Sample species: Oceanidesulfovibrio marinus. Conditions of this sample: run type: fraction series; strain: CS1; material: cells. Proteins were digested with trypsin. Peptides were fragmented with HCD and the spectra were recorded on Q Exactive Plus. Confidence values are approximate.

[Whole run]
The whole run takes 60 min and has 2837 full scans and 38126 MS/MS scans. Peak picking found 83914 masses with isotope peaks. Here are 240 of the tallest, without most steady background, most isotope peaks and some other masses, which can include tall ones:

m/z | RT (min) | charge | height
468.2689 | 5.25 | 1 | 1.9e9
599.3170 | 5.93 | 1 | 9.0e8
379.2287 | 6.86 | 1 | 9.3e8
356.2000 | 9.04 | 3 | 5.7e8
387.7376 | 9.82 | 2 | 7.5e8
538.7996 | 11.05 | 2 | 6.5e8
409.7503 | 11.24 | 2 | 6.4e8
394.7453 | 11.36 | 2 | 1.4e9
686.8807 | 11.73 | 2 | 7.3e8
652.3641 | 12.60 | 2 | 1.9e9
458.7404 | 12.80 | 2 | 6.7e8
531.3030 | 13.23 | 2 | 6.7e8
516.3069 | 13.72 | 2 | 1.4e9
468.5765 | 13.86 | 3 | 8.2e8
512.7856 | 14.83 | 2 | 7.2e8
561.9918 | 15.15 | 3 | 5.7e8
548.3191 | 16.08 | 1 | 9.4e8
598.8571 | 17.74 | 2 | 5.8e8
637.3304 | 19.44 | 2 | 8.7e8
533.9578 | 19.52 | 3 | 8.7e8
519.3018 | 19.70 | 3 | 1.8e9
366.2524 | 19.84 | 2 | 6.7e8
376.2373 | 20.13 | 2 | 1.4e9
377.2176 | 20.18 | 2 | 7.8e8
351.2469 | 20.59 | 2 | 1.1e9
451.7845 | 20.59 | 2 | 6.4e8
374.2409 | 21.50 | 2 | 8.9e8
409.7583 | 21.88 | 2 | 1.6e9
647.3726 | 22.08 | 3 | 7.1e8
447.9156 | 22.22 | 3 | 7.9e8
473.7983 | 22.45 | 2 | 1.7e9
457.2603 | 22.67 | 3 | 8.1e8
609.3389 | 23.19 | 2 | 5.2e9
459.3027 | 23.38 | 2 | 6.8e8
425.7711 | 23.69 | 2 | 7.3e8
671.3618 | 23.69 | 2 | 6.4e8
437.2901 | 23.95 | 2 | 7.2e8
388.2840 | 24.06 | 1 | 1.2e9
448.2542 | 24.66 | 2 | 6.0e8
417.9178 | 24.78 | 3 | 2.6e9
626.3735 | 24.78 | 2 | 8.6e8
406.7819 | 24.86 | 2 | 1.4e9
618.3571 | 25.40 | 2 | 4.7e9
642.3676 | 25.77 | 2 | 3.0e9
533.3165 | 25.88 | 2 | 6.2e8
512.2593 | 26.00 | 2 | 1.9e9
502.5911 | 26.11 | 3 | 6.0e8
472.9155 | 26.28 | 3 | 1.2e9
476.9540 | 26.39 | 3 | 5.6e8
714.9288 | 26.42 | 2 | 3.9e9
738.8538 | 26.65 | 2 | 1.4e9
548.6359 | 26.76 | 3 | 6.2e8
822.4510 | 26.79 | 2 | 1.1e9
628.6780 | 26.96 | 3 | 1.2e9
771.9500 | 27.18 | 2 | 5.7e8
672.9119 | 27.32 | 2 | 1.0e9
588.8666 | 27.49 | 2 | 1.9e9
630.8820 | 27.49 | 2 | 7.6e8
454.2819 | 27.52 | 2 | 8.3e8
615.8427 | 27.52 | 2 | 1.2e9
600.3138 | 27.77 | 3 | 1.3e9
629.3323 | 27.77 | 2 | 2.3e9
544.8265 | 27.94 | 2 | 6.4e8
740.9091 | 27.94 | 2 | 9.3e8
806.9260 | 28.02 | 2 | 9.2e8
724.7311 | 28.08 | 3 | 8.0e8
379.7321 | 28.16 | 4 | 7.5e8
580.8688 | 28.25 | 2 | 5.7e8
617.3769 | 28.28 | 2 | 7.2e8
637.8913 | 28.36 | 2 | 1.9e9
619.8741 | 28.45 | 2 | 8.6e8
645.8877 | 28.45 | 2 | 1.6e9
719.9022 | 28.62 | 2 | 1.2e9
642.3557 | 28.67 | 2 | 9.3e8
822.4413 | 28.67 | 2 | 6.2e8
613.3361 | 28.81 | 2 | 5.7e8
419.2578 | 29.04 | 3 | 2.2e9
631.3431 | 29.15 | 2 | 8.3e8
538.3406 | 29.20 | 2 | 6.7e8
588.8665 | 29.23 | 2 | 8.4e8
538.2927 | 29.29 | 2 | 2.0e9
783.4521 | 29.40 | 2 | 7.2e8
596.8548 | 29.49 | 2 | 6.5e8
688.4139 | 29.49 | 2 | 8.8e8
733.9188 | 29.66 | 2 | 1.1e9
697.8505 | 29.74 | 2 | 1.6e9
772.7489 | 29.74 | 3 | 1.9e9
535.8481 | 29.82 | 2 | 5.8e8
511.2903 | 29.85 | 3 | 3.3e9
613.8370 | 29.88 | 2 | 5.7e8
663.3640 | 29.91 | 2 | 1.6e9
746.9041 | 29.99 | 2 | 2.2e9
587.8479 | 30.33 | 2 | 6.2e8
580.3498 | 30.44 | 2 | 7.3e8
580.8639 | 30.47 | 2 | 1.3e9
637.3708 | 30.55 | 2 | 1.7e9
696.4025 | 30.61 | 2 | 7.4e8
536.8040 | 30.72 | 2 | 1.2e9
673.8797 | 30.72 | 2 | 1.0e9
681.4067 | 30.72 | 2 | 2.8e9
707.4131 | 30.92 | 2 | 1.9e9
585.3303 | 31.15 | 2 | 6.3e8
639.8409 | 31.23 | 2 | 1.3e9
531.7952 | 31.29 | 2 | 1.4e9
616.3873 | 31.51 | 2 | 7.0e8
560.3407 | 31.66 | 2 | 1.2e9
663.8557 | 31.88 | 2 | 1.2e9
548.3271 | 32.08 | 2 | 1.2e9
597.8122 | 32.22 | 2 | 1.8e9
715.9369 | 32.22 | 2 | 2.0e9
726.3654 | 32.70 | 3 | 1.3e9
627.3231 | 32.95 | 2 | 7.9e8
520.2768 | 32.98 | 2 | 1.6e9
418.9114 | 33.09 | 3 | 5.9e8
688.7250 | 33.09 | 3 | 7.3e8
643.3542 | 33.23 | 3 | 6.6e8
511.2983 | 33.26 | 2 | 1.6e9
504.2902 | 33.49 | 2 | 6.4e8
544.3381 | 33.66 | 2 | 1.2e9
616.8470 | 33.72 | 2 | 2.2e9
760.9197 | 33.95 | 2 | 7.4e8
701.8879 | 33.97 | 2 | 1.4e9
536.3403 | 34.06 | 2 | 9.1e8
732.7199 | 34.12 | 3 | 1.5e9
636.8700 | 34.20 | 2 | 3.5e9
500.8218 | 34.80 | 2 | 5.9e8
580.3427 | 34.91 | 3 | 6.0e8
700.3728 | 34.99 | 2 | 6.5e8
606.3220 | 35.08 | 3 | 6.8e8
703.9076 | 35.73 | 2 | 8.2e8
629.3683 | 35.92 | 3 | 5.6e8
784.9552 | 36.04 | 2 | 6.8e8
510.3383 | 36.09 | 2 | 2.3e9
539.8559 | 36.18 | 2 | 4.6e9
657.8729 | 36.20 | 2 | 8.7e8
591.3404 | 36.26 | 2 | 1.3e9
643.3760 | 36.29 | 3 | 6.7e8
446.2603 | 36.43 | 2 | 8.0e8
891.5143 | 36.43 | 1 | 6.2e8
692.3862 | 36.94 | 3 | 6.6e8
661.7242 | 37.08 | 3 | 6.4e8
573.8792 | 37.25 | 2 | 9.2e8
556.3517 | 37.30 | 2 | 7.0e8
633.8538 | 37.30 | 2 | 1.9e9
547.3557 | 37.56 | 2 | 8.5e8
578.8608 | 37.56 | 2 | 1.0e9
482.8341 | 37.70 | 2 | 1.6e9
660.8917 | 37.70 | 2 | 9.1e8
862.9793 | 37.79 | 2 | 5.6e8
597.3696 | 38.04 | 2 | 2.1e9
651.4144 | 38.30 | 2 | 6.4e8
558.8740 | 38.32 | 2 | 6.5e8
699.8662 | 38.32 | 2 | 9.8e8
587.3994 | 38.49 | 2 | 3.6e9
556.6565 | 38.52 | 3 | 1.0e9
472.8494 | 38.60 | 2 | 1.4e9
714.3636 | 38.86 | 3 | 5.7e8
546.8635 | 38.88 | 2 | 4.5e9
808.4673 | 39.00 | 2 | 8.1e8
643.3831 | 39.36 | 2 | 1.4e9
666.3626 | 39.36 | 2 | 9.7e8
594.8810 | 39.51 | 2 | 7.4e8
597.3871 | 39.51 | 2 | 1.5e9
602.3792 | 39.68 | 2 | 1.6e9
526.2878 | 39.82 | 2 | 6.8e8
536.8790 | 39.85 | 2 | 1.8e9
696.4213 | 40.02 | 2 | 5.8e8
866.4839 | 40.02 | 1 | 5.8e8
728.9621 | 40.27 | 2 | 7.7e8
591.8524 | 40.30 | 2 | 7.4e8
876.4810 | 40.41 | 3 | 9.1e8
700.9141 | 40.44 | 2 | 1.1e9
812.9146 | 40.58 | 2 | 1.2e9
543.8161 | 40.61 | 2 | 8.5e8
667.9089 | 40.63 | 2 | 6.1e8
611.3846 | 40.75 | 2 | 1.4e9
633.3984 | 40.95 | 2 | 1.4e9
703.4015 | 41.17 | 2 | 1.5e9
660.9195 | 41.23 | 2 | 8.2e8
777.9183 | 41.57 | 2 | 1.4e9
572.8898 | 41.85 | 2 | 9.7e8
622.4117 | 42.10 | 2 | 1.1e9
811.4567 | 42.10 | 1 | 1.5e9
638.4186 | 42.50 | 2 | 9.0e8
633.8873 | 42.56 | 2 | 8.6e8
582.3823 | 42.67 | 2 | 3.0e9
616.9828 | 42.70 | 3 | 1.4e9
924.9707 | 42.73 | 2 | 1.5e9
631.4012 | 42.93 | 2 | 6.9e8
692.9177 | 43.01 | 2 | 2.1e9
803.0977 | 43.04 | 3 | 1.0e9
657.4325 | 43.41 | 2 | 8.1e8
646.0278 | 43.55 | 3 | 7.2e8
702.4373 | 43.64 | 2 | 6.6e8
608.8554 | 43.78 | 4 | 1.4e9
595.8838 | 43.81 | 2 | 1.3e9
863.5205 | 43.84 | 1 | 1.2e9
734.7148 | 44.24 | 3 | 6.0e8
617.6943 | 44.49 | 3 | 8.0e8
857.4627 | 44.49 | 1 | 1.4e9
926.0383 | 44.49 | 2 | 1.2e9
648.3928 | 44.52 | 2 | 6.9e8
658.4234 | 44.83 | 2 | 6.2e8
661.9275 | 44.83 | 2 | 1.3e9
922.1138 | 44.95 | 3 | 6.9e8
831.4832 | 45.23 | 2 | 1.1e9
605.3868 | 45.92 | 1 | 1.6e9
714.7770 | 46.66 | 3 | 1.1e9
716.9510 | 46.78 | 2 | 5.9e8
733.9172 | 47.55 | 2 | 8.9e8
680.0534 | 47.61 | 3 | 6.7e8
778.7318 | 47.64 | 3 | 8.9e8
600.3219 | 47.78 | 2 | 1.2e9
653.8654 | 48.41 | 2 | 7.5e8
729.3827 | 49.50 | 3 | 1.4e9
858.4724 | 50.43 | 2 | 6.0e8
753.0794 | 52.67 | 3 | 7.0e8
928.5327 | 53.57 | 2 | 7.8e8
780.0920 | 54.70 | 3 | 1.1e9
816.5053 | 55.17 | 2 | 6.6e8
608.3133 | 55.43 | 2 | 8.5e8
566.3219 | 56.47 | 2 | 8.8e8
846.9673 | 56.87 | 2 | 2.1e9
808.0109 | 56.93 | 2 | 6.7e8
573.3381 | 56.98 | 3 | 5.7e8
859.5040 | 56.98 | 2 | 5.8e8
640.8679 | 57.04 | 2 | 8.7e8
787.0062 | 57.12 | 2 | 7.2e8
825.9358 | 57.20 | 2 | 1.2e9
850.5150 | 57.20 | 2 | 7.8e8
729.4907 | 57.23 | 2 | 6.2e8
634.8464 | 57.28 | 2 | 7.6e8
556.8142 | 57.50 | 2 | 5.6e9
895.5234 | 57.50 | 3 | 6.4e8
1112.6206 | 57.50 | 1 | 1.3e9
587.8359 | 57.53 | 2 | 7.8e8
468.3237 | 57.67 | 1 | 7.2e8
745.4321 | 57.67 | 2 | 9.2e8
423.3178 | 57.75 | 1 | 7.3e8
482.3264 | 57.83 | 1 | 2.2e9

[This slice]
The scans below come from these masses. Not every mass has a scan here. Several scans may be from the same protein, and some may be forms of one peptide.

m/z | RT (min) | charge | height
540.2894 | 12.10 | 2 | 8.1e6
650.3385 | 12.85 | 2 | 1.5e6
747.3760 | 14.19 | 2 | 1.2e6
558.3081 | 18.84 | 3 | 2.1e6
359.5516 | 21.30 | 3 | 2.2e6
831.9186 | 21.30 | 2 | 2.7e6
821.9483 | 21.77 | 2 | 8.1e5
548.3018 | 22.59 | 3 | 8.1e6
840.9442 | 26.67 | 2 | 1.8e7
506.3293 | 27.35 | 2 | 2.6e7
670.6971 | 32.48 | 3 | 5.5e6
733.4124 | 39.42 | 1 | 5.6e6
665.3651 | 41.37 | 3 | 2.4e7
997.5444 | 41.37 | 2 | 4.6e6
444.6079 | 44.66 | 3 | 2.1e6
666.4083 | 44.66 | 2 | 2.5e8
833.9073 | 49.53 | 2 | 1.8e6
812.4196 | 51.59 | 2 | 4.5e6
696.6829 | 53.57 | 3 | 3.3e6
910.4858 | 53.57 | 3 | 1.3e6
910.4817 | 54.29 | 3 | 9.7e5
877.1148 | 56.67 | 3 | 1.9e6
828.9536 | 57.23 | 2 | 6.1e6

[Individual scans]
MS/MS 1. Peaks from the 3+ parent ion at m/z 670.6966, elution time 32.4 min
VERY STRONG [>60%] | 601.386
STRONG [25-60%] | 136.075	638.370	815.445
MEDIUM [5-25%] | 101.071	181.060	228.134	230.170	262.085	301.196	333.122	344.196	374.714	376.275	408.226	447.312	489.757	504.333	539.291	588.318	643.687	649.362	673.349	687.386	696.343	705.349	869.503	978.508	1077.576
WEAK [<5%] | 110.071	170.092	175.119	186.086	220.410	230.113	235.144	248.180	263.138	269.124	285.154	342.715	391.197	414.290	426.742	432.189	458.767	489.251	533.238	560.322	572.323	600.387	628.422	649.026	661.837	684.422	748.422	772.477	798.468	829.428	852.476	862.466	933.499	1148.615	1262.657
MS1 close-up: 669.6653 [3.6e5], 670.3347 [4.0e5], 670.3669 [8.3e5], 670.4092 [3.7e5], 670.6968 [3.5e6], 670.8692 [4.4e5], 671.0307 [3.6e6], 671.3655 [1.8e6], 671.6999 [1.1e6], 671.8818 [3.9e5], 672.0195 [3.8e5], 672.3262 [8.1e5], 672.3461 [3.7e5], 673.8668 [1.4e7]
First choice: (tmt)-DGSVVQYVANM(ox)PGAK(tmt)
Estimated confidence: firm, 99%
Source protein: ABC transporter substrate-binding protein (E8L03_18660, A0ABX6NM77)
Fragment annotation: y4 = 601.386, imm(Y) = 136.075, b6 = 815.445, y1 = 376.275, b4 = 588.318, b7 = 978.508, y4++ = 301.196, precursor-CH4SO+++ = 649.362, cleaved tag = 230.170, y3 = 504.333, b5 = 687.386, internal NM(ox) = 262.085, b8 = 1077.576, y2 = 447.312, internal VQ = 228.134, y7-CH4SO = 869.503, internal ANM(ox) = 333.122, y5++ = 374.714, imm(Q) = 101.071, y6 = 862.466, y7 = 933.499, y5-CH4SO = 684.422, y6-CH4SO = 798.468, b9 = 1148.615, b3 = 489.251, y5 = 748.422, internal YV-CO = 235.144, internal YV = 263.138, b10 = 1262.657, internal AN = 186.086, internal VAN = 285.154, internal VANM(ox) = 432.189, a4 = 560.322, y5-CH4SO++ = 342.715, internal VQY = 391.197

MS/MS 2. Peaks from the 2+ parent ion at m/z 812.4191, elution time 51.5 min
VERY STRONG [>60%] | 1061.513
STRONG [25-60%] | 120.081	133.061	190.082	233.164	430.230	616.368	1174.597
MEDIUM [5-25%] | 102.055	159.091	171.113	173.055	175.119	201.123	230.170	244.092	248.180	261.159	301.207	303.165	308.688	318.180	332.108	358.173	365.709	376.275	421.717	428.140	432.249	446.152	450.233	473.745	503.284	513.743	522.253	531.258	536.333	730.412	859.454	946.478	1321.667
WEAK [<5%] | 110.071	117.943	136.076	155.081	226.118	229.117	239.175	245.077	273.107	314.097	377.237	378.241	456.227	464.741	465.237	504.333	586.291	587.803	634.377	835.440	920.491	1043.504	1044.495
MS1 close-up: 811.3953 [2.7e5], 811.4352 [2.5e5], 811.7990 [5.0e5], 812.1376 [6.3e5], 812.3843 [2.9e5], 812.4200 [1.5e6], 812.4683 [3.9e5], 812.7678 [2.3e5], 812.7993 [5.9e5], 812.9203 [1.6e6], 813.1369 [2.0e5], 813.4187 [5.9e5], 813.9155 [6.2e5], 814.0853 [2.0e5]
First choice: (tmt)-AMALNESDIFLGN
Estimated confidence: firm, 99%
Source protein: ABC transporter substrate-binding protein (E8L03_18660, A0ABX6NM77)
Fragment annotation: b8 = 1061.513, imm(F) = 120.081, b4 = 616.368, y2 = 190.082, y1 = 133.061, internal IF-CO = 233.164, b9 = 1174.597, b5 = 730.412, b3 = 503.284, internal IF = 261.159, y3 = 303.165, cleaved tag = 230.170, y2-NH3 = 173.055, internal NE = 244.092, imm(E) = 102.055, b6 = 859.454, b2 = 432.249, b10 = 1321.667, y4 = 450.233, internal FLG = 318.180, internal LG = 171.113, internal NESD = 446.152, b7 = 946.478, internal DI-CO = 201.123, internal ESD = 332.108, b1 = 301.207, internal ESD-H2O = 314.097, internal DI = 229.117, b8-H2O = 1043.504, b8-NH3 = 1044.495

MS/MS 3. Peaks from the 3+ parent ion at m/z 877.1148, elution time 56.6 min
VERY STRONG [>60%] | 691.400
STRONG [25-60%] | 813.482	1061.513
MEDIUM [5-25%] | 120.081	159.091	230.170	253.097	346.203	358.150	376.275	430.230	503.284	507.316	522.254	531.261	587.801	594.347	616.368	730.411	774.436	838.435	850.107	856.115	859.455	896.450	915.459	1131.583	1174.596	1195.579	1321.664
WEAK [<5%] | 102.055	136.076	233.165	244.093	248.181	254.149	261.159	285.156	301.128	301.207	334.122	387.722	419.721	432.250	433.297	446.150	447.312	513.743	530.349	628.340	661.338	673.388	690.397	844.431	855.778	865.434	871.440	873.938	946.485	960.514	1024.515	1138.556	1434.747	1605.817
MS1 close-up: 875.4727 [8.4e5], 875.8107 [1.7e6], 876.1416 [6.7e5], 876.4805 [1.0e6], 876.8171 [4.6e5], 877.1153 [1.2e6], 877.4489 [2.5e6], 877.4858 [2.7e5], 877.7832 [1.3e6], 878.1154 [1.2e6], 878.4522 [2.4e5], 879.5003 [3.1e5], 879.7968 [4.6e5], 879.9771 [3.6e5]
Relative to scan 2, this peptide measures about 1005.50 Da heavier. Recurring here: that scan's b3, b4, b5, b6, b7, b8, b9 and b10. Shifted by that mass: scan 2's y1 to 1138.556 (y7 here), y2 to 1195.579 (y8 here).
First choice: (tmt)-AMALNESDIFLGNWM(ox)PSMK(tmt)
Estimated confidence: firm, 99%
Source protein: ABC transporter substrate-binding protein (E8L03_18660, A0ABX6NM77)
Fragment annotation: y4 = 691.400, b8 = 1061.513, y1 = 376.275, imm(F) = 120.081, b9 = 1174.596, imm(W) = 159.091, b4 = 616.368, cleaved tag = 230.170, y5 = 838.435, y5-CH4SO = 774.436, b10 = 1321.664, b5 = 730.411, b3 = 503.284, y3 = 594.347, y2 = 507.316, b6 = 859.455, precursor-CH4SO+++ M+1 = 856.115, y8 = 1195.579, y4++ = 346.203, y8-CH4SO = 1131.583, internal GNW = 358.150, internal IF-CO = 233.165, internal WM(ox) = 334.122, internal IF = 261.159, b11 = 1434.747, y5++ = 419.721, b1 = 301.207, internal NE = 244.093, y6 = 1024.515, precursor-NH3+++ = 871.440, y6-CH4SO = 960.514, b2 = 432.250, imm(E) = 102.055, b7 = 946.485, internal NW = 301.128, internal NESD = 446.150, y4-H2O = 673.388, precursor-CH4SO+++ = 855.778, b13 = 1605.817, y5-CH4SO++ = 387.722, internal LGN = 285.156, y7 = 1138.556

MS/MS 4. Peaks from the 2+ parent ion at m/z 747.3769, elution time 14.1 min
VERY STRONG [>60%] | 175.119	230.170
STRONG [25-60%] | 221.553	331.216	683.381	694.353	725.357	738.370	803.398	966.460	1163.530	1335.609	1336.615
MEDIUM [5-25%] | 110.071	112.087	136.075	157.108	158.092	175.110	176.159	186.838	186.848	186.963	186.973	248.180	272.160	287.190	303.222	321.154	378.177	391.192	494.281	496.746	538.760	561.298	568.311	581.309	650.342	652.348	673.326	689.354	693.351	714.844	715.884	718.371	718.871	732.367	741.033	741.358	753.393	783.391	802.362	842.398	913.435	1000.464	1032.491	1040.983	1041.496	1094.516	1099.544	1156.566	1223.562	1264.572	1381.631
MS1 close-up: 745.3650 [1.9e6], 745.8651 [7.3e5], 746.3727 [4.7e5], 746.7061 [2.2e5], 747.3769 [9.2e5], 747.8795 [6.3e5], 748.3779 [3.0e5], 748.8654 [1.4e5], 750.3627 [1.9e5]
First choice: (tmt)-TYSATTSSAGYR
Estimated confidence: firm, 99%
Source protein: ATP synthase subunit beta (atpD, A0ABX6NJM0)
Fragment annotation: y1 = 175.119, cleaved tag = 230.170, precursor-H2O++ = 738.370, b1 = 331.216, y11 = 1163.530, y3-NH3 = 378.177, b2 = 494.281, y10 = 1000.464, a1 = 303.222, imm(Y) = 136.075, y1-NH3 = 158.092, b3 = 581.309, y9 = 913.435, y2-NH3 = 321.154, y8 = 842.398, imm(R-NH3) = 112.087, b10 = 1156.566, b9 = 1099.544, b4 = 652.348, b5 = 753.393, y1-H2O = 157.108

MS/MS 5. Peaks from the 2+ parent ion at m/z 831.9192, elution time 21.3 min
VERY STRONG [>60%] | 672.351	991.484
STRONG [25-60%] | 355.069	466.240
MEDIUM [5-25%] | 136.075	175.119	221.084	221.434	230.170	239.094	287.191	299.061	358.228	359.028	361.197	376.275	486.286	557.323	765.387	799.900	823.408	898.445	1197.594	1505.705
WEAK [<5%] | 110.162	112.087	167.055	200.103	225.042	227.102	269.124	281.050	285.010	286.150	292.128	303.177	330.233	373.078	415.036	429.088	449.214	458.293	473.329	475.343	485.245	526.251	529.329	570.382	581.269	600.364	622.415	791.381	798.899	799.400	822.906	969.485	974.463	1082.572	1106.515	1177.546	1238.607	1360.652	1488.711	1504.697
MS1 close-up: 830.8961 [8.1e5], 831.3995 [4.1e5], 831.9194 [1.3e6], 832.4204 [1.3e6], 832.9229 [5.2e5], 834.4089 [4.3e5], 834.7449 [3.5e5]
First choice: (tmt)-GAQADPEALDYQR
Estimated confidence: firm, 99%
Source protein: Glycosyltransferase family 2 protein (E8L03_01170, A0ABX6NDF1)
Fragment annotation: b5 = 672.351, y8 = 991.484, y3 = 466.240, y1 = 175.119, cleaved tag = 230.170, b10 = 1197.594, b3 = 486.286, y6 = 765.387, b2 = 358.228, precursor-NH3++ = 823.408, b7 = 898.445, b1 = 287.191, b4 = 557.323, imm(Y) = 136.075, y2-NH3 = 286.150, a2 = 330.233, internal PEALD = 526.251, precursor-H2O++ = 822.906, y3-NH3 = 449.214, b9 = 1082.572, a4 = 529.329, b12 = 1488.711, imm(R-NH3) = 112.087, internal YQ = 292.128, y4 = 581.269, a3 = 458.293, b8 = 969.485, y9 = 1106.515, y2 = 303.177, y8-NH3 = 974.463, internal AQ = 200.103, internal PE = 227.102, y10 = 1177.546, b11 = 1360.652

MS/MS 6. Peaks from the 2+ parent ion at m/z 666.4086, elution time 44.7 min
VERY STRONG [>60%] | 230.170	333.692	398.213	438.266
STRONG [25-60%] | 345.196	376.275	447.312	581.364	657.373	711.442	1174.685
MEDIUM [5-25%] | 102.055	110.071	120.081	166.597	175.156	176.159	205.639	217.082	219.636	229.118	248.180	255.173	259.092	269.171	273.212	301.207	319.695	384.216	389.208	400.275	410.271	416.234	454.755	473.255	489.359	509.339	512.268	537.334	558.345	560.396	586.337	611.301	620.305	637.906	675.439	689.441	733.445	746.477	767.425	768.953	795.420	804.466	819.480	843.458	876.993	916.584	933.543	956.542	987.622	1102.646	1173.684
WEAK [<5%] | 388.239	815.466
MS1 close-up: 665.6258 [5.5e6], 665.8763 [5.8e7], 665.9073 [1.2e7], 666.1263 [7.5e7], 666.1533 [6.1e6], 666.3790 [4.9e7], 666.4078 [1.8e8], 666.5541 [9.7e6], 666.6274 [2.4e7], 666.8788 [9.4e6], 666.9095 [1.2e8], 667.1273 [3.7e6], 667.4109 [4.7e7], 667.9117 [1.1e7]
First choice: (tmt)-DAGIAWLK(tmt)
Estimated confidence: firm, 99%
Source protein: ABC transporter substrate-binding protein (E8L03_18660, A0ABX6NM77)
Fragment annotation: cleaved tag = 230.170, y1 = 376.275, b1 = 345.196, b5 = 657.373, y4 = 746.477, y3 = 675.439, b4 = 586.337, y2 = 489.359, b3 = 473.255, y7 = 987.622, b2 = 416.234, b7 = 956.542, b6 = 843.458, a4 = 558.345, y6 = 916.584, a6 = 815.466, a2 = 388.239
Another precursor seems to contribute: (tmt)-AHVEELDTDFIK(tmt)DELAK(tmt) (4+, m/z 665.88): b2 = 438.266, y2 = 447.312, b3 = 537.334, y3 = 560.396, y4 = 689.441, b5 = 795.420, y5 = 804.466

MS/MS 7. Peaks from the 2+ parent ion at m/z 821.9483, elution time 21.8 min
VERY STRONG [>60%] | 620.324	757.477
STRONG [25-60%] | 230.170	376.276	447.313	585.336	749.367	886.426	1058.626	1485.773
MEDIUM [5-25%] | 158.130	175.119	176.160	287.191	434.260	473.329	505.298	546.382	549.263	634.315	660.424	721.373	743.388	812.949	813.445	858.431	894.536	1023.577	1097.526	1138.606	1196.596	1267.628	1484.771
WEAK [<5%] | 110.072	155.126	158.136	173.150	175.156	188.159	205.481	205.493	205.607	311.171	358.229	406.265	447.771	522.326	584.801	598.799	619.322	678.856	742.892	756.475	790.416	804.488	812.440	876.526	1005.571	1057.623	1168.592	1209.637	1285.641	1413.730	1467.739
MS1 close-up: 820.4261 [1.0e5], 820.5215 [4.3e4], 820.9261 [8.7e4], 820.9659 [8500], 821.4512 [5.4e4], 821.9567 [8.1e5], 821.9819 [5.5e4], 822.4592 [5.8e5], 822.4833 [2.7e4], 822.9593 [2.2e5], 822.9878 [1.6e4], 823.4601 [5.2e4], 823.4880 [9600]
First choice: (tmt)-GFADEHPNVAK(tmt)
Estimated confidence: good, 90%
Source protein: ABC transporter substrate-binding protein (E8L03_18660, A0ABX6NM77)
Fragment annotation: y5 = 757.477, b4 = 620.324, b6 = 886.426, cleaved tag = 230.170, b5 = 749.367, y1 = 376.276, y2 = 447.313, precursor-NH3++ = 813.445, y7 = 1023.577, precursor-H2O++ = 812.949, y6 = 894.536, a6 = 858.431, b1 = 287.191, b2 = 434.260, y3 = 546.382, b3 = 505.298, a5 = 721.373, b10 = 1267.628, b9 = 1196.596, b10++ = 634.315, y4 = 660.424, y8 = 1138.606, b8 = 1097.526, b8++ = 549.263, a2 = 406.265, y9 = 1209.637, a9 = 1168.592, y7-H2O = 1005.571, b9++ = 598.799, imm(H) = 110.072, y10++ = 678.856, y6++ = 447.771, internal PNV = 311.171

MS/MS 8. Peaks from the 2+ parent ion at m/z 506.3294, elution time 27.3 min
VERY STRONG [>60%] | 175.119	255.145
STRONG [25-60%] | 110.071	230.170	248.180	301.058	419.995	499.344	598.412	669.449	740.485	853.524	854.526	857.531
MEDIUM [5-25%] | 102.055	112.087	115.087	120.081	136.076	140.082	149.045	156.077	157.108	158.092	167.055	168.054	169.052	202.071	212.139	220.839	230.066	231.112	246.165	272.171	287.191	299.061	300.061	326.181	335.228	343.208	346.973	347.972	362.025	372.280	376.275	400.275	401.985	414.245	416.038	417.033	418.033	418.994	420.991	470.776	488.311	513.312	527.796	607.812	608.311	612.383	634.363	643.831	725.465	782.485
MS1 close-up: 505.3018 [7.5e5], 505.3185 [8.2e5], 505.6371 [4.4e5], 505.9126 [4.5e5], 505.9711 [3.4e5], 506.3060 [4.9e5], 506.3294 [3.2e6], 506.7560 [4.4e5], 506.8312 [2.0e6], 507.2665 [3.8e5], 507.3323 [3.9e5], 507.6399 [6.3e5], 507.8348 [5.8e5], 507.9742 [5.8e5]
First choice: (tmt)-GLVVAAPR
Estimated confidence: firm, 99%
Source protein: Cobyrinate a,c-diamide synthase (cbiA, A0ABX6NFC0)
Fragment annotation: y2-NH3 = 255.145, y1 = 175.119, b5 = 669.449, b6 = 740.485, cleaved tag = 230.170, b4 = 598.412, b3 = 499.344, b2 = 400.275, y2 = 272.171, y1-NH3 = 158.092, imm(R-NH3) = 112.087, y3-NH3 = 326.181, y6 = 612.383, b1 = 287.191, y5 = 513.312, a2 = 372.280, y4 = 414.245, y3 = 343.208, y7 = 725.465, y1-H2O = 157.108

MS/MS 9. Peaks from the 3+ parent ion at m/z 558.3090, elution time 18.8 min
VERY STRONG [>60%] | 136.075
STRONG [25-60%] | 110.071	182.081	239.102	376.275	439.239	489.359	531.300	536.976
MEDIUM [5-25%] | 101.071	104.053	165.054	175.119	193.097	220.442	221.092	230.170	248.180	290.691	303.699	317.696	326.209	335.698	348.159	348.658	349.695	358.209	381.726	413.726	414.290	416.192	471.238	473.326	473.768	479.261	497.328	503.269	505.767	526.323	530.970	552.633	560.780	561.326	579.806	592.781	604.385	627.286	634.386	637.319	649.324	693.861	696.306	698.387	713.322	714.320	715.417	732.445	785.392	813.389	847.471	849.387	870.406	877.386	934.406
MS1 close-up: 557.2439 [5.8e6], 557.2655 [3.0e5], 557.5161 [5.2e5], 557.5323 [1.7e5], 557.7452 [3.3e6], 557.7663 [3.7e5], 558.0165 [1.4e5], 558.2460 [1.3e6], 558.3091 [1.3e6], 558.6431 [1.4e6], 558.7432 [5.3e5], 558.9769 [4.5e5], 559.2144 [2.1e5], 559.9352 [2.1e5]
First choice: (tmt)-LAM(ox)HQDQDLK(tmt)
Estimated confidence: firm, 99%
Source protein: ABC transporter substrate-binding protein (E8L03_18660, A0ABX6NM77)
Fragment annotation: precursor-CH4SO+++ = 536.976, y1 = 376.275, imm(H) = 110.071, y2 = 489.359, cleaved tag = 230.170, y3 = 604.385, y5 = 847.471, y4 = 732.445, b5++ = 413.726, b4-CH4SO = 634.386, b3-CH4SO = 497.328, y4-NH3++ = 358.209, b3 = 561.326, imm(Q) = 101.071, b6++ = 471.238, imm(M) = 104.053, b4 = 698.387, b4++ = 349.695, b2 = 414.290, precursor-NH3+++ = 552.633, b8++ = 592.781, y6-H2O++ = 479.261, y4-NH3 = 715.417, b9++ = 649.324

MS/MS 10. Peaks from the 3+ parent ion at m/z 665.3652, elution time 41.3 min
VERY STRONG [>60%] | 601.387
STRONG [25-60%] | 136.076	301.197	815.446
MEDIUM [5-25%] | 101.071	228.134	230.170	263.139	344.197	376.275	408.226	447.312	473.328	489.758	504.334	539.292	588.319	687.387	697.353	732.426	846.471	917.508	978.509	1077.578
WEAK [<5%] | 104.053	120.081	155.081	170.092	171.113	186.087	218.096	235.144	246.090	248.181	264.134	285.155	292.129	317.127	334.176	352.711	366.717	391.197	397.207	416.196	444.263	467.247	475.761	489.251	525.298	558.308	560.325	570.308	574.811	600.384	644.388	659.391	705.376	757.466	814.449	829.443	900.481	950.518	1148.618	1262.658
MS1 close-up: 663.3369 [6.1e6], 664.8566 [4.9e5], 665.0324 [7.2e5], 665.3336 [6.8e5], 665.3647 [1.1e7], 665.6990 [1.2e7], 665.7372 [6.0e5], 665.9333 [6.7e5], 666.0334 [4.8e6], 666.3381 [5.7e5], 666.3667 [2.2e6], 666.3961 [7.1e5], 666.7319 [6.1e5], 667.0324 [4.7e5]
Compared with scan 1, the neutral mass is about 15.99 Da lighter. Shared peaks include that scan's b8, b9, b10, y1, y2, y3, y4 and y4++. Shifted by that mass, divided by the ion's charge: scan 1's y5 to 732.426, y5++ to 366.717, y6 to 846.471, y7 to 917.508.
First choice: (tmt)-DGSVVQYVANMPGAK(tmt)
Estimated confidence: firm, 99%
Source protein: ABC transporter substrate-binding protein (E8L03_18660, A0ABX6NM77)
Fragment annotation: y4 = 601.387, imm(Y) = 136.076, b6 = 815.446, y4++ = 301.197, b4 = 588.319, b7 = 978.509, b5 = 687.387, y3 = 504.334, y1 = 376.275, cleaved tag = 230.170, y2 = 447.312, internal VQ = 228.134, y7 = 917.508, y6 = 846.471, y5 = 732.426, imm(Q) = 101.071, b8 = 1077.578, internal YV = 263.139, internal AN = 186.087, internal YV-CO = 235.144, internal VAN = 285.155, y7-NH3 = 900.481, b10 = 1262.658, internal PG = 155.081, b3 = 489.251, imm(M) = 104.053, internal ANM = 317.127, internal VQY = 391.197, a4 = 560.325, b9 = 1148.618, internal YVA = 334.176, internal QY = 292.129, y6-NH3 = 829.443, internal NM = 246.090, internal VA = 171.113, internal NM-CO = 218.096, b4-H2O = 570.308, y5++ = 366.717, a7 = 950.518, a5 = 659.391, internal QY-CO = 264.134, internal VANM = 416.196

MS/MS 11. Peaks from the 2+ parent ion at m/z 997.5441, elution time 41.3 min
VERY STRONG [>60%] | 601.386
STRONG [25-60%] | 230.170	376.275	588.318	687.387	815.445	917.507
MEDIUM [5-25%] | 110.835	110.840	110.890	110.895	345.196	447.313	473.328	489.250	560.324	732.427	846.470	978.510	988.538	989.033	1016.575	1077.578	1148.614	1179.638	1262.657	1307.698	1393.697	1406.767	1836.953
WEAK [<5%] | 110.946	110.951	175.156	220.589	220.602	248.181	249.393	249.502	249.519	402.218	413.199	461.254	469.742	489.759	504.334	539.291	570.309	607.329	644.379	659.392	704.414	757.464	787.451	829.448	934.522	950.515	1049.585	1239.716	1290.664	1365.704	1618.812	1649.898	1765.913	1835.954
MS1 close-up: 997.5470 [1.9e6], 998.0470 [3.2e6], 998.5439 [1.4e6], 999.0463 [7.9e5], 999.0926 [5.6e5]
The same neutral mass as scan 10, in a different charge state and at about the same time. Shared peaks include that scan's b10, y1, y2, y3, y4, y5, y6 and y7.
First choice: (tmt)-DGSVVQYVANMPGAK(tmt)
Estimated confidence: firm, 99%
Source protein: ABC transporter substrate-binding protein (E8L03_18660, A0ABX6NM77)
Fragment annotation: y4 = 601.386, b4 = 588.318, b5 = 687.387, b6 = 815.445, cleaved tag = 230.170, y7 = 917.507, y1 = 376.275, precursor-NH3++ = 989.033, b7 = 978.510, b8 = 1077.578, b1 = 345.196, b11 = 1393.697, b10 = 1262.657, y5 = 732.427, y8 = 1016.575, b3 = 489.250, y6 = 846.470, y10 = 1307.698, b9 = 1148.614, y9 = 1179.638, a4 = 560.324, precursor-H2O++ = 988.538, y11 = 1406.767, y2 = 447.313, b2 = 402.218, y3 = 504.334, a5 = 659.392, a6 = 787.451, a7 = 950.515, y10-NH3 = 1290.664, y14 = 1649.898, a11 = 1365.704, a3 = 461.254, b4-H2O = 570.309, a8 = 1049.585, b14 = 1618.812, y6-NH3 = 829.448

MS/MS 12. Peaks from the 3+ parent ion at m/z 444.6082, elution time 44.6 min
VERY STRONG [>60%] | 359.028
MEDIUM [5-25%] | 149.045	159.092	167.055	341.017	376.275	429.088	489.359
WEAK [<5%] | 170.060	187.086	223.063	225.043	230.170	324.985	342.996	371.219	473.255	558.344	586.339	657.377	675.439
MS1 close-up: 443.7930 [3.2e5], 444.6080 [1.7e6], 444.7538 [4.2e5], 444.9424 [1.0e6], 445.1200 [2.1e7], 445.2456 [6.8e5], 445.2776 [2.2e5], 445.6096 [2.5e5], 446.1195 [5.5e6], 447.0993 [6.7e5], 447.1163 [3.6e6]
The same neutral mass as scan 6, at another charge and at about the same time. Shared peaks include scan 6's b3, b4, b5, y1, y2 and y3.
First choice: (tmt)-DAGIAWLK(tmt)
Estimated confidence: firm, 99%
Source protein: ABC transporter substrate-binding protein (E8L03_18660, A0ABX6NM77)
Fragment annotation: imm(W) = 159.092, y1 = 376.275, y2 = 489.359, b5 = 657.377, b4 = 586.339, b3 = 473.255, cleaved tag = 230.170, a4 = 558.344, y3 = 675.439

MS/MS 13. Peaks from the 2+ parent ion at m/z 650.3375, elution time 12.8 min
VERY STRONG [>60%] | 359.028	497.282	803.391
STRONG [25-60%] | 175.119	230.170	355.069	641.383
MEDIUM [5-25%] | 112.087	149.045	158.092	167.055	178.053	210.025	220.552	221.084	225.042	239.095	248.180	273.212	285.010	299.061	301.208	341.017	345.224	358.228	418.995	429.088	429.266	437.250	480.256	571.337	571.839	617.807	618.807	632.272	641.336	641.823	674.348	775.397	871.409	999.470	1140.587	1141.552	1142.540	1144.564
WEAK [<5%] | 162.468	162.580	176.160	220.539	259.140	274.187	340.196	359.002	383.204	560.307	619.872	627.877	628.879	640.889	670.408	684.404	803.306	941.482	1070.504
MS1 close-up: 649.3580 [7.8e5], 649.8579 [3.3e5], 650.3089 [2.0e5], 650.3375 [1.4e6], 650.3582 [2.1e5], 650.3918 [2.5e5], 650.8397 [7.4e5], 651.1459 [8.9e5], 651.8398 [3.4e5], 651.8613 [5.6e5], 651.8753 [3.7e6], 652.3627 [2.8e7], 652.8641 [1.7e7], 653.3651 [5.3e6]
First choice: (tmt)-AQMNEPPGAR
Estimated confidence: firm, 99%
Source protein: ATP synthase subunit beta (atpD, A0ABX6NJM0)
Fragment annotation: y5 = 497.282, b5 = 803.391, y1 = 175.119, cleaved tag = 230.170, b2 = 429.266, y5-NH3 = 480.256, b4 = 674.348, a5 = 775.397, b1 = 301.208, precursor-NH3++ = 641.823, a1 = 273.212, y1-NH3 = 158.092, imm(R-NH3) = 112.087, precursor-H2O++ = 641.336, y8 = 871.409, y9 = 999.470, b3 = 560.307, y4-NH3 = 383.204

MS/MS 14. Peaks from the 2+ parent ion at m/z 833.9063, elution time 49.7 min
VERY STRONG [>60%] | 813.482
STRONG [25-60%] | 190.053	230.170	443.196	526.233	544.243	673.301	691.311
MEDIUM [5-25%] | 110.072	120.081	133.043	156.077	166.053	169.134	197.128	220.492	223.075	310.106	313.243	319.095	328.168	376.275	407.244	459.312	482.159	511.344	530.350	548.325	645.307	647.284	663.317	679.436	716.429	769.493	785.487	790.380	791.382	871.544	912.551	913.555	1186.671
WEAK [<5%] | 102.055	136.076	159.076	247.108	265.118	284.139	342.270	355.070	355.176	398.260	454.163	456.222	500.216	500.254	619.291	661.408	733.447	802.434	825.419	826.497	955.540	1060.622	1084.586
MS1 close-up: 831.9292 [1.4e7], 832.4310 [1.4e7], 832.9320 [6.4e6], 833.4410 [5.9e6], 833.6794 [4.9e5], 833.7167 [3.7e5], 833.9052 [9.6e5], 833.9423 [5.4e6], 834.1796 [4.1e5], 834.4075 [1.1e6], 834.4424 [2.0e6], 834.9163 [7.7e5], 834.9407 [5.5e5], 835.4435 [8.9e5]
First choice: (tmt)-PALPAFEEC(cam)LSGM(ox)
Estimated confidence: good, 90%
Source protein: ABC transporter substrate-binding protein (E8L03_18660, A0ABX6NM77)
Fragment annotation: cleaved tag = 230.170, b3 = 511.344, y1 = 166.053, imm(F) = 120.081, y2 = 223.075, y3 = 310.106, imm(C(cam)) = 133.043, b5 = 679.436, b2 = 398.260, y2-CH4SO = 159.076, b6 = 826.497, b8 = 1084.586, b7 = 955.540, imm(E) = 102.055

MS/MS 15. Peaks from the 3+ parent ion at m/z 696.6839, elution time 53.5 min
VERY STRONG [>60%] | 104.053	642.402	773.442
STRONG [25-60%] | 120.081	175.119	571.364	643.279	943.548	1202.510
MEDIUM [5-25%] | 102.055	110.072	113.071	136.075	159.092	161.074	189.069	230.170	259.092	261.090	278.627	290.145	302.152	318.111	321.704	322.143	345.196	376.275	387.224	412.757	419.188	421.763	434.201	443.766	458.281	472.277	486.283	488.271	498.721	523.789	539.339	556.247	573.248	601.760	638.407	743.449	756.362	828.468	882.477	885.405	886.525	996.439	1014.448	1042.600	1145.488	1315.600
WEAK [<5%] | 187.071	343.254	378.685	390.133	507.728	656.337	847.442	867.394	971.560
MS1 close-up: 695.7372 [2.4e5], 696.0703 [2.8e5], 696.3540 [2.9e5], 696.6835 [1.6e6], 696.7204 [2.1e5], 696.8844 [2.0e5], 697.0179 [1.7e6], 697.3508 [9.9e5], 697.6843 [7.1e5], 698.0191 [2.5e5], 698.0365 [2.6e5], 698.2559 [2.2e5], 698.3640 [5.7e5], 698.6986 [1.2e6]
First choice: (tmt)-DIIAMLGMEELSHEDR
Estimated confidence: firm, 99%
Source protein: ATP synthase subunit beta (atpD, A0ABX6NJM0)
Fragment annotation: b4 = 642.402, b5 = 773.442, imm(M) = 104.053, y5 = 643.279, b7 = 943.548, y1 = 175.119, y10 = 1202.510, b3 = 571.364, y8 = 1014.448, y6 = 756.362, y7 = 885.405, y4 = 556.247, b2 = 458.281, y2 = 290.145, b6 = 886.525, y3 = 419.188, cleaved tag = 230.170, imm(H) = 110.072, imm(E) = 102.055, internal GM = 189.069, y4++ = 278.627, y5++ = 322.143, b1 = 345.196, internal GM-CO = 161.074, internal EE = 259.092, y9++ = 573.248, internal ME = 261.090, y9 = 1145.488, y10++ = 601.760, y8-H2O = 996.439, internal GME = 318.111, y11 = 1315.600, y8-H2O++ = 498.721, y7-H2O++ = 434.201, internal MLG = 302.152, y7-H2O = 867.394, y8++ = 507.728, internal MEE = 390.133, y6++ = 378.685

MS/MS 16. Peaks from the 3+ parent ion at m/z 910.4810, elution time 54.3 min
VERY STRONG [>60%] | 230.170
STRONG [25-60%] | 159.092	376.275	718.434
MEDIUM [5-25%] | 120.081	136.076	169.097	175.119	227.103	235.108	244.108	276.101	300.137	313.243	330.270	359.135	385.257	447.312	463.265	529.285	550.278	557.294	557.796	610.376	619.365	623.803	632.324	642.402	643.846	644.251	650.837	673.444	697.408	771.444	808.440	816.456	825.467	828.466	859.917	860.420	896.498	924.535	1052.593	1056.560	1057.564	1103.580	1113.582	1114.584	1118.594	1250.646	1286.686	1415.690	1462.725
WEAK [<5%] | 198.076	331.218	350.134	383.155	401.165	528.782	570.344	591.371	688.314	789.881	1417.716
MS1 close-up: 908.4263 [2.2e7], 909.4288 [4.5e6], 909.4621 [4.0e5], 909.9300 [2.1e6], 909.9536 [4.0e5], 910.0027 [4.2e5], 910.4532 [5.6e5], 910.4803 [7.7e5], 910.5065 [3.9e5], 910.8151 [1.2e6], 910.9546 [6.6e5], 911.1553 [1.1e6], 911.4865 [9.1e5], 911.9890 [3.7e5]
First choice: (tmt)-FELVPSSEPAMLM(ox)QVQSYAK(tmt)
Estimated confidence: good, 85%
Also possible: (tmt)-FELVPSSEPAM(ox)LMQVQSYAK(tmt) [speculative, 10%]
Source protein: ABC transporter substrate-binding protein (E8L03_18660, A0ABX6NM77)
Fragment annotation, assuming the first: cleaved tag = 230.170, b4 = 718.434, y1 = 376.275, imm(Y) = 136.076, y5 = 825.467, y2 = 447.312, y4 = 697.408, b8 = 1118.594, y3 = 610.376, b3 = 619.365, y6 = 924.535, imm(F) = 120.081, y7 = 1052.593, y5-NH3 = 808.440, b10 = 1286.686, internal PAM = 300.137, y18-H2O++ = 1103.580, a3 = 591.371, internal PAMLM(ox)Q = 688.314, b11 = 1417.716, internal PSSE = 401.165

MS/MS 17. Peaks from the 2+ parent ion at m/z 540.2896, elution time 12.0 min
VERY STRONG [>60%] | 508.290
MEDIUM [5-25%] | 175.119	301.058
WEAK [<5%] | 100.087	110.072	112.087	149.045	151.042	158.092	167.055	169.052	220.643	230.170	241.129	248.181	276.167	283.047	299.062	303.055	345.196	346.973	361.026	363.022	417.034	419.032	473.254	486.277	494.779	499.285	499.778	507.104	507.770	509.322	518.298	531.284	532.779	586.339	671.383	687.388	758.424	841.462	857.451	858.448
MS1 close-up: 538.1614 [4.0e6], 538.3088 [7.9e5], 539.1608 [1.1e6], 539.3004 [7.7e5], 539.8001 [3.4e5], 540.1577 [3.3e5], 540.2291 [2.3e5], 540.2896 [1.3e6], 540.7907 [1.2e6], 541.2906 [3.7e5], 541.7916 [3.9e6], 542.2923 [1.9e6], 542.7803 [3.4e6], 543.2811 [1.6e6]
First choice: (tmt)-DQLTAM(ox)R
Estimated confidence: good, 90%
Source protein: Glycosyltransferase family 2 protein (E8L03_01170, A0ABX6NDF1)
Fragment annotation: precursor-CH4SO++ = 508.290, y1 = 175.119, b1 = 345.196, cleaved tag = 230.170, b5 = 758.424, precursor-H2O++ = 531.284, y6-CH4SO = 671.383, y1-NH3 = 158.092, b4 = 687.388, imm(R-NH3) = 112.087, b2 = 473.254, b3 = 586.339, b6-CH4SO = 841.462

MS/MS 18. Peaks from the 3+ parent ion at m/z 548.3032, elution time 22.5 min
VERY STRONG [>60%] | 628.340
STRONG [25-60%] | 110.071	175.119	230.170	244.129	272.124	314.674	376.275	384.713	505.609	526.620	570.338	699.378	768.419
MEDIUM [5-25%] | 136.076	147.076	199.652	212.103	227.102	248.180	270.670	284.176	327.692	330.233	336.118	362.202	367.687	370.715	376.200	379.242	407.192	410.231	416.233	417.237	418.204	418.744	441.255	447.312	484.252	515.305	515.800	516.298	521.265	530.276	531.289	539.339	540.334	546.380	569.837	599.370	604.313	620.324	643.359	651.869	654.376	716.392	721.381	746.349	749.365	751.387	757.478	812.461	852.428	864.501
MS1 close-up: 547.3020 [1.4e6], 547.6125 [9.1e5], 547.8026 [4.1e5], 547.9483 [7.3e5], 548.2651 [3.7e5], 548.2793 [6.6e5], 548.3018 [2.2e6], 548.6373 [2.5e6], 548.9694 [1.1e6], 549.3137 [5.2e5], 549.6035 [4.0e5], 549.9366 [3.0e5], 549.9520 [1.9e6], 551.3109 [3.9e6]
The same neutral mass as scan 7, in a different charge state. The peaks in common include that scan's b4, b5, y1, y2, y3 and y5.
First choice: (tmt)-GFADEHPNVAK(tmt)
Estimated confidence: good, 90%
Source protein: ABC transporter substrate-binding protein (E8L03_18660, A0ABX6NM77)
Fragment annotation: imm(H) = 110.071, y1 = 376.275, cleaved tag = 230.170, y2 = 447.312, b4 = 620.324, b5 = 749.365, y5 = 757.478, y5++ = 379.242, y3 = 546.380

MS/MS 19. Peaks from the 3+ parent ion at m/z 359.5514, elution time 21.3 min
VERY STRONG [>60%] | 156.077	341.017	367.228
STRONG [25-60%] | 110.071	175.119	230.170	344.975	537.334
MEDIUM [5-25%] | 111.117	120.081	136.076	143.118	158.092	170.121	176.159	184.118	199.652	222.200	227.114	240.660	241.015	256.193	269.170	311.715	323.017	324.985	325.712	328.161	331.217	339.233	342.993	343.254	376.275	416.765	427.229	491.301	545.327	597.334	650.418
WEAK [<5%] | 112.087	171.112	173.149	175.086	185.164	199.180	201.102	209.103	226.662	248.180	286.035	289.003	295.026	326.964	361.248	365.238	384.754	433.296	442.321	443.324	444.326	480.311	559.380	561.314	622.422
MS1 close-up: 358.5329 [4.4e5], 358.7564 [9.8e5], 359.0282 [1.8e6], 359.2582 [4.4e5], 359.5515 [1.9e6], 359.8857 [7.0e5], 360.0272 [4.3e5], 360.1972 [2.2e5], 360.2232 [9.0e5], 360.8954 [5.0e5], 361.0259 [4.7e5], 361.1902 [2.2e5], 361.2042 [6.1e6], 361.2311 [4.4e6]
First choice: (tmt)-HLGLVTAH
Estimated confidence: firm, 99%
Source protein: Cobyrinate a,c-diamide synthase (cbiA, A0ABX6NFC0)
Fragment annotation: y1 = 156.077, b1 = 367.228, imm(H) = 110.071, cleaved tag = 230.170, b3 = 537.334, y3 = 328.161, y2 = 227.114, b3++ = 269.170, y4 = 427.229, a1 = 339.233, b1++ = 184.118, b4 = 650.418, b4++ = 325.712, y6 = 597.334, b2++ = 240.660, internal LG-CO = 143.118, b6-H2O++ = 416.765, b2 = 480.311, y2-H2O = 209.103, internal LG = 171.112, a4 = 622.422

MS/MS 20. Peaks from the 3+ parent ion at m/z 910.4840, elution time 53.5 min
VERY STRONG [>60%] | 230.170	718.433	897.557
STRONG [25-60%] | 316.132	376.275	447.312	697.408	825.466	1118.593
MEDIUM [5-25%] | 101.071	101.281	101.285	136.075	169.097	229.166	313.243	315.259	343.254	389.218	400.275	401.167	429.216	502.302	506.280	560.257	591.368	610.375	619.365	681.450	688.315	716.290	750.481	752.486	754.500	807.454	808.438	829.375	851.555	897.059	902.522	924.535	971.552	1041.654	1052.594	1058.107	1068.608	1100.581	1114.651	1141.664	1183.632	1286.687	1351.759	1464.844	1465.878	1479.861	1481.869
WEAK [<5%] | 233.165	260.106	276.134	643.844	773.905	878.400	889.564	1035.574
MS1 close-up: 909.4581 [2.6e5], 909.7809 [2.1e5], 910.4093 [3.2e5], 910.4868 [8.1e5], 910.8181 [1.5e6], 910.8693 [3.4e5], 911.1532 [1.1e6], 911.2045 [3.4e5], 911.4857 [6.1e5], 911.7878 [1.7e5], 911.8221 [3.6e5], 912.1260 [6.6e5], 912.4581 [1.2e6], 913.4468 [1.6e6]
Same precursor as scan 16. A modification may sit on another residue here, which would move the fragments between the two sites. Recurring here: scan 16's b10, y1, y2, y3, y4, y5, y6 and y7.
First choice: (tmt)-FELVPSSEPAM(ox)LMQVQSYAK(tmt)
Estimated confidence: firm, 98%
Source protein: ABC transporter substrate-binding protein (E8L03_18660, A0ABX6NM77)
Fragment annotation: cleaved tag = 230.170, b4 = 718.433, b8 = 1118.593, y2 = 447.312, y1 = 376.275, internal PAM(ox) = 316.132, y5 = 825.466, y4 = 697.408, y3 = 610.375, y6 = 924.535, b3 = 619.365, y7 = 1052.594, internal PAM(ox)L = 429.216, internal PA = 169.097, y5-NH3 = 808.438, imm(Q) = 101.071, internal PAM(ox)LMQ = 688.315, y8 = 1183.632, b8-H2O = 1100.581, b6 = 902.522, a3 = 591.368, b2 = 506.280, b10 = 1286.687, internal PSSE = 401.167, y5-H2O = 807.454, internal PAM(ox)LM = 560.257, imm(Y) = 136.075, y7-NH3 = 1035.574, internal MQ = 260.106

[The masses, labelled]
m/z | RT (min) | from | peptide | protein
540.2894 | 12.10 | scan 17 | (tmt)-DQLTAM(ox)R | Glycosyltransferase family 2 protein (A0ABX6NDF1)
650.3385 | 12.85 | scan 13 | (tmt)-AQMNEPPGAR | atpD
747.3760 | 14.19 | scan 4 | (tmt)-TYSATTSSAGYR | atpD
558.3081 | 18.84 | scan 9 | (tmt)-LAM(ox)HQDQDLK(tmt) | ABC transporter substrate-binding protein (A0ABX6NM77)
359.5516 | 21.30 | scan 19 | (tmt)-HLGLVTAH | cbiA
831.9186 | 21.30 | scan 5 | (tmt)-GAQADPEALDYQR | Glycosyltransferase family 2 protein (A0ABX6NDF1)
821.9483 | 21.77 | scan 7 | (tmt)-GFADEHPNVAK(tmt) | ABC transporter substrate-binding protein (A0ABX6NM77)
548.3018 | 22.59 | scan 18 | (tmt)-GFADEHPNVAK(tmt) | ABC transporter substrate-binding protein (A0ABX6NM77)
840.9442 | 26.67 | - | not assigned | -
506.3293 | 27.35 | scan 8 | (tmt)-GLVVAAPR | cbiA
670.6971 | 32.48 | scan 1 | (tmt)-DGSVVQYVANM(ox)PGAK(tmt) | ABC transporter substrate-binding protein (A0ABX6NM77)
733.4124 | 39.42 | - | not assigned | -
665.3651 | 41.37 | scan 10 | (tmt)-DGSVVQYVANMPGAK(tmt) | ABC transporter substrate-binding protein (A0ABX6NM77)
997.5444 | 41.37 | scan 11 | (tmt)-DGSVVQYVANMPGAK(tmt) | ABC transporter substrate-binding protein (A0ABX6NM77)
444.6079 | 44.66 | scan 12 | (tmt)-DAGIAWLK(tmt) | ABC transporter substrate-binding protein (A0ABX6NM77)
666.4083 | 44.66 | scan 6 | (tmt)-DAGIAWLK(tmt) | ABC transporter substrate-binding protein (A0ABX6NM77)
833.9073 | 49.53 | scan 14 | (tmt)-PALPAFEEC(cam)LSGM(ox) | ABC transporter substrate-binding protein (A0ABX6NM77)
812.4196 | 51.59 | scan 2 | (tmt)-AMALNESDIFLGN | ABC transporter substrate-binding protein (A0ABX6NM77)
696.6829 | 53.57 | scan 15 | (tmt)-DIIAMLGMEELSHEDR | atpD
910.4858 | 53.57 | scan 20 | (tmt)-FELVPSSEPAM(ox)LMQVQSYAK(tmt) | ABC transporter substrate-binding protein (A0ABX6NM77)
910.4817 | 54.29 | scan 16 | (tmt)-FELVPSSEPAMLM(ox)QVQSYAK(tmt) (site uncertain) | ABC transporter substrate-binding protein (A0ABX6NM77)
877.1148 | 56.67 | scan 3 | (tmt)-AMALNESDIFLGNWM(ox)PSMK(tmt) | ABC transporter substrate-binding protein (A0ABX6NM77)
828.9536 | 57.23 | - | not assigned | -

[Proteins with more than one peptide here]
- Scans 1, 2, 3, 6, 7, 9, 10, 11, 12, 14, 16, 18 and 20: 8 peptides of ABC transporter substrate-binding protein (E8L03_18660, A0ABX6NM77). These scans cover residues 74-92, 101-115, 173-192, 240-250, 267-276, 279-286 and 306-318 of its 318 residues.
- Scans 4, 13 and 15: 3 peptides of ATP synthase subunit beta (atpD, A0ABX6NJM0). These scans cover residues 4-15, 226-235 and 392-407 of its 480 residues.
- Scans 5 and 17: 2 peptides of Glycosyltransferase family 2 protein (E8L03_01170, A0ABX6NDF1). These scans cover residues 408-420 and 531-537 of its 563 residues.
- Scans 8 and 19: 2 peptides of Cobyrinate a,c-diamide synthase (cbiA, A0ABX6NFC0). These scans cover residues 14-21 and 206-213 of its 511 residues.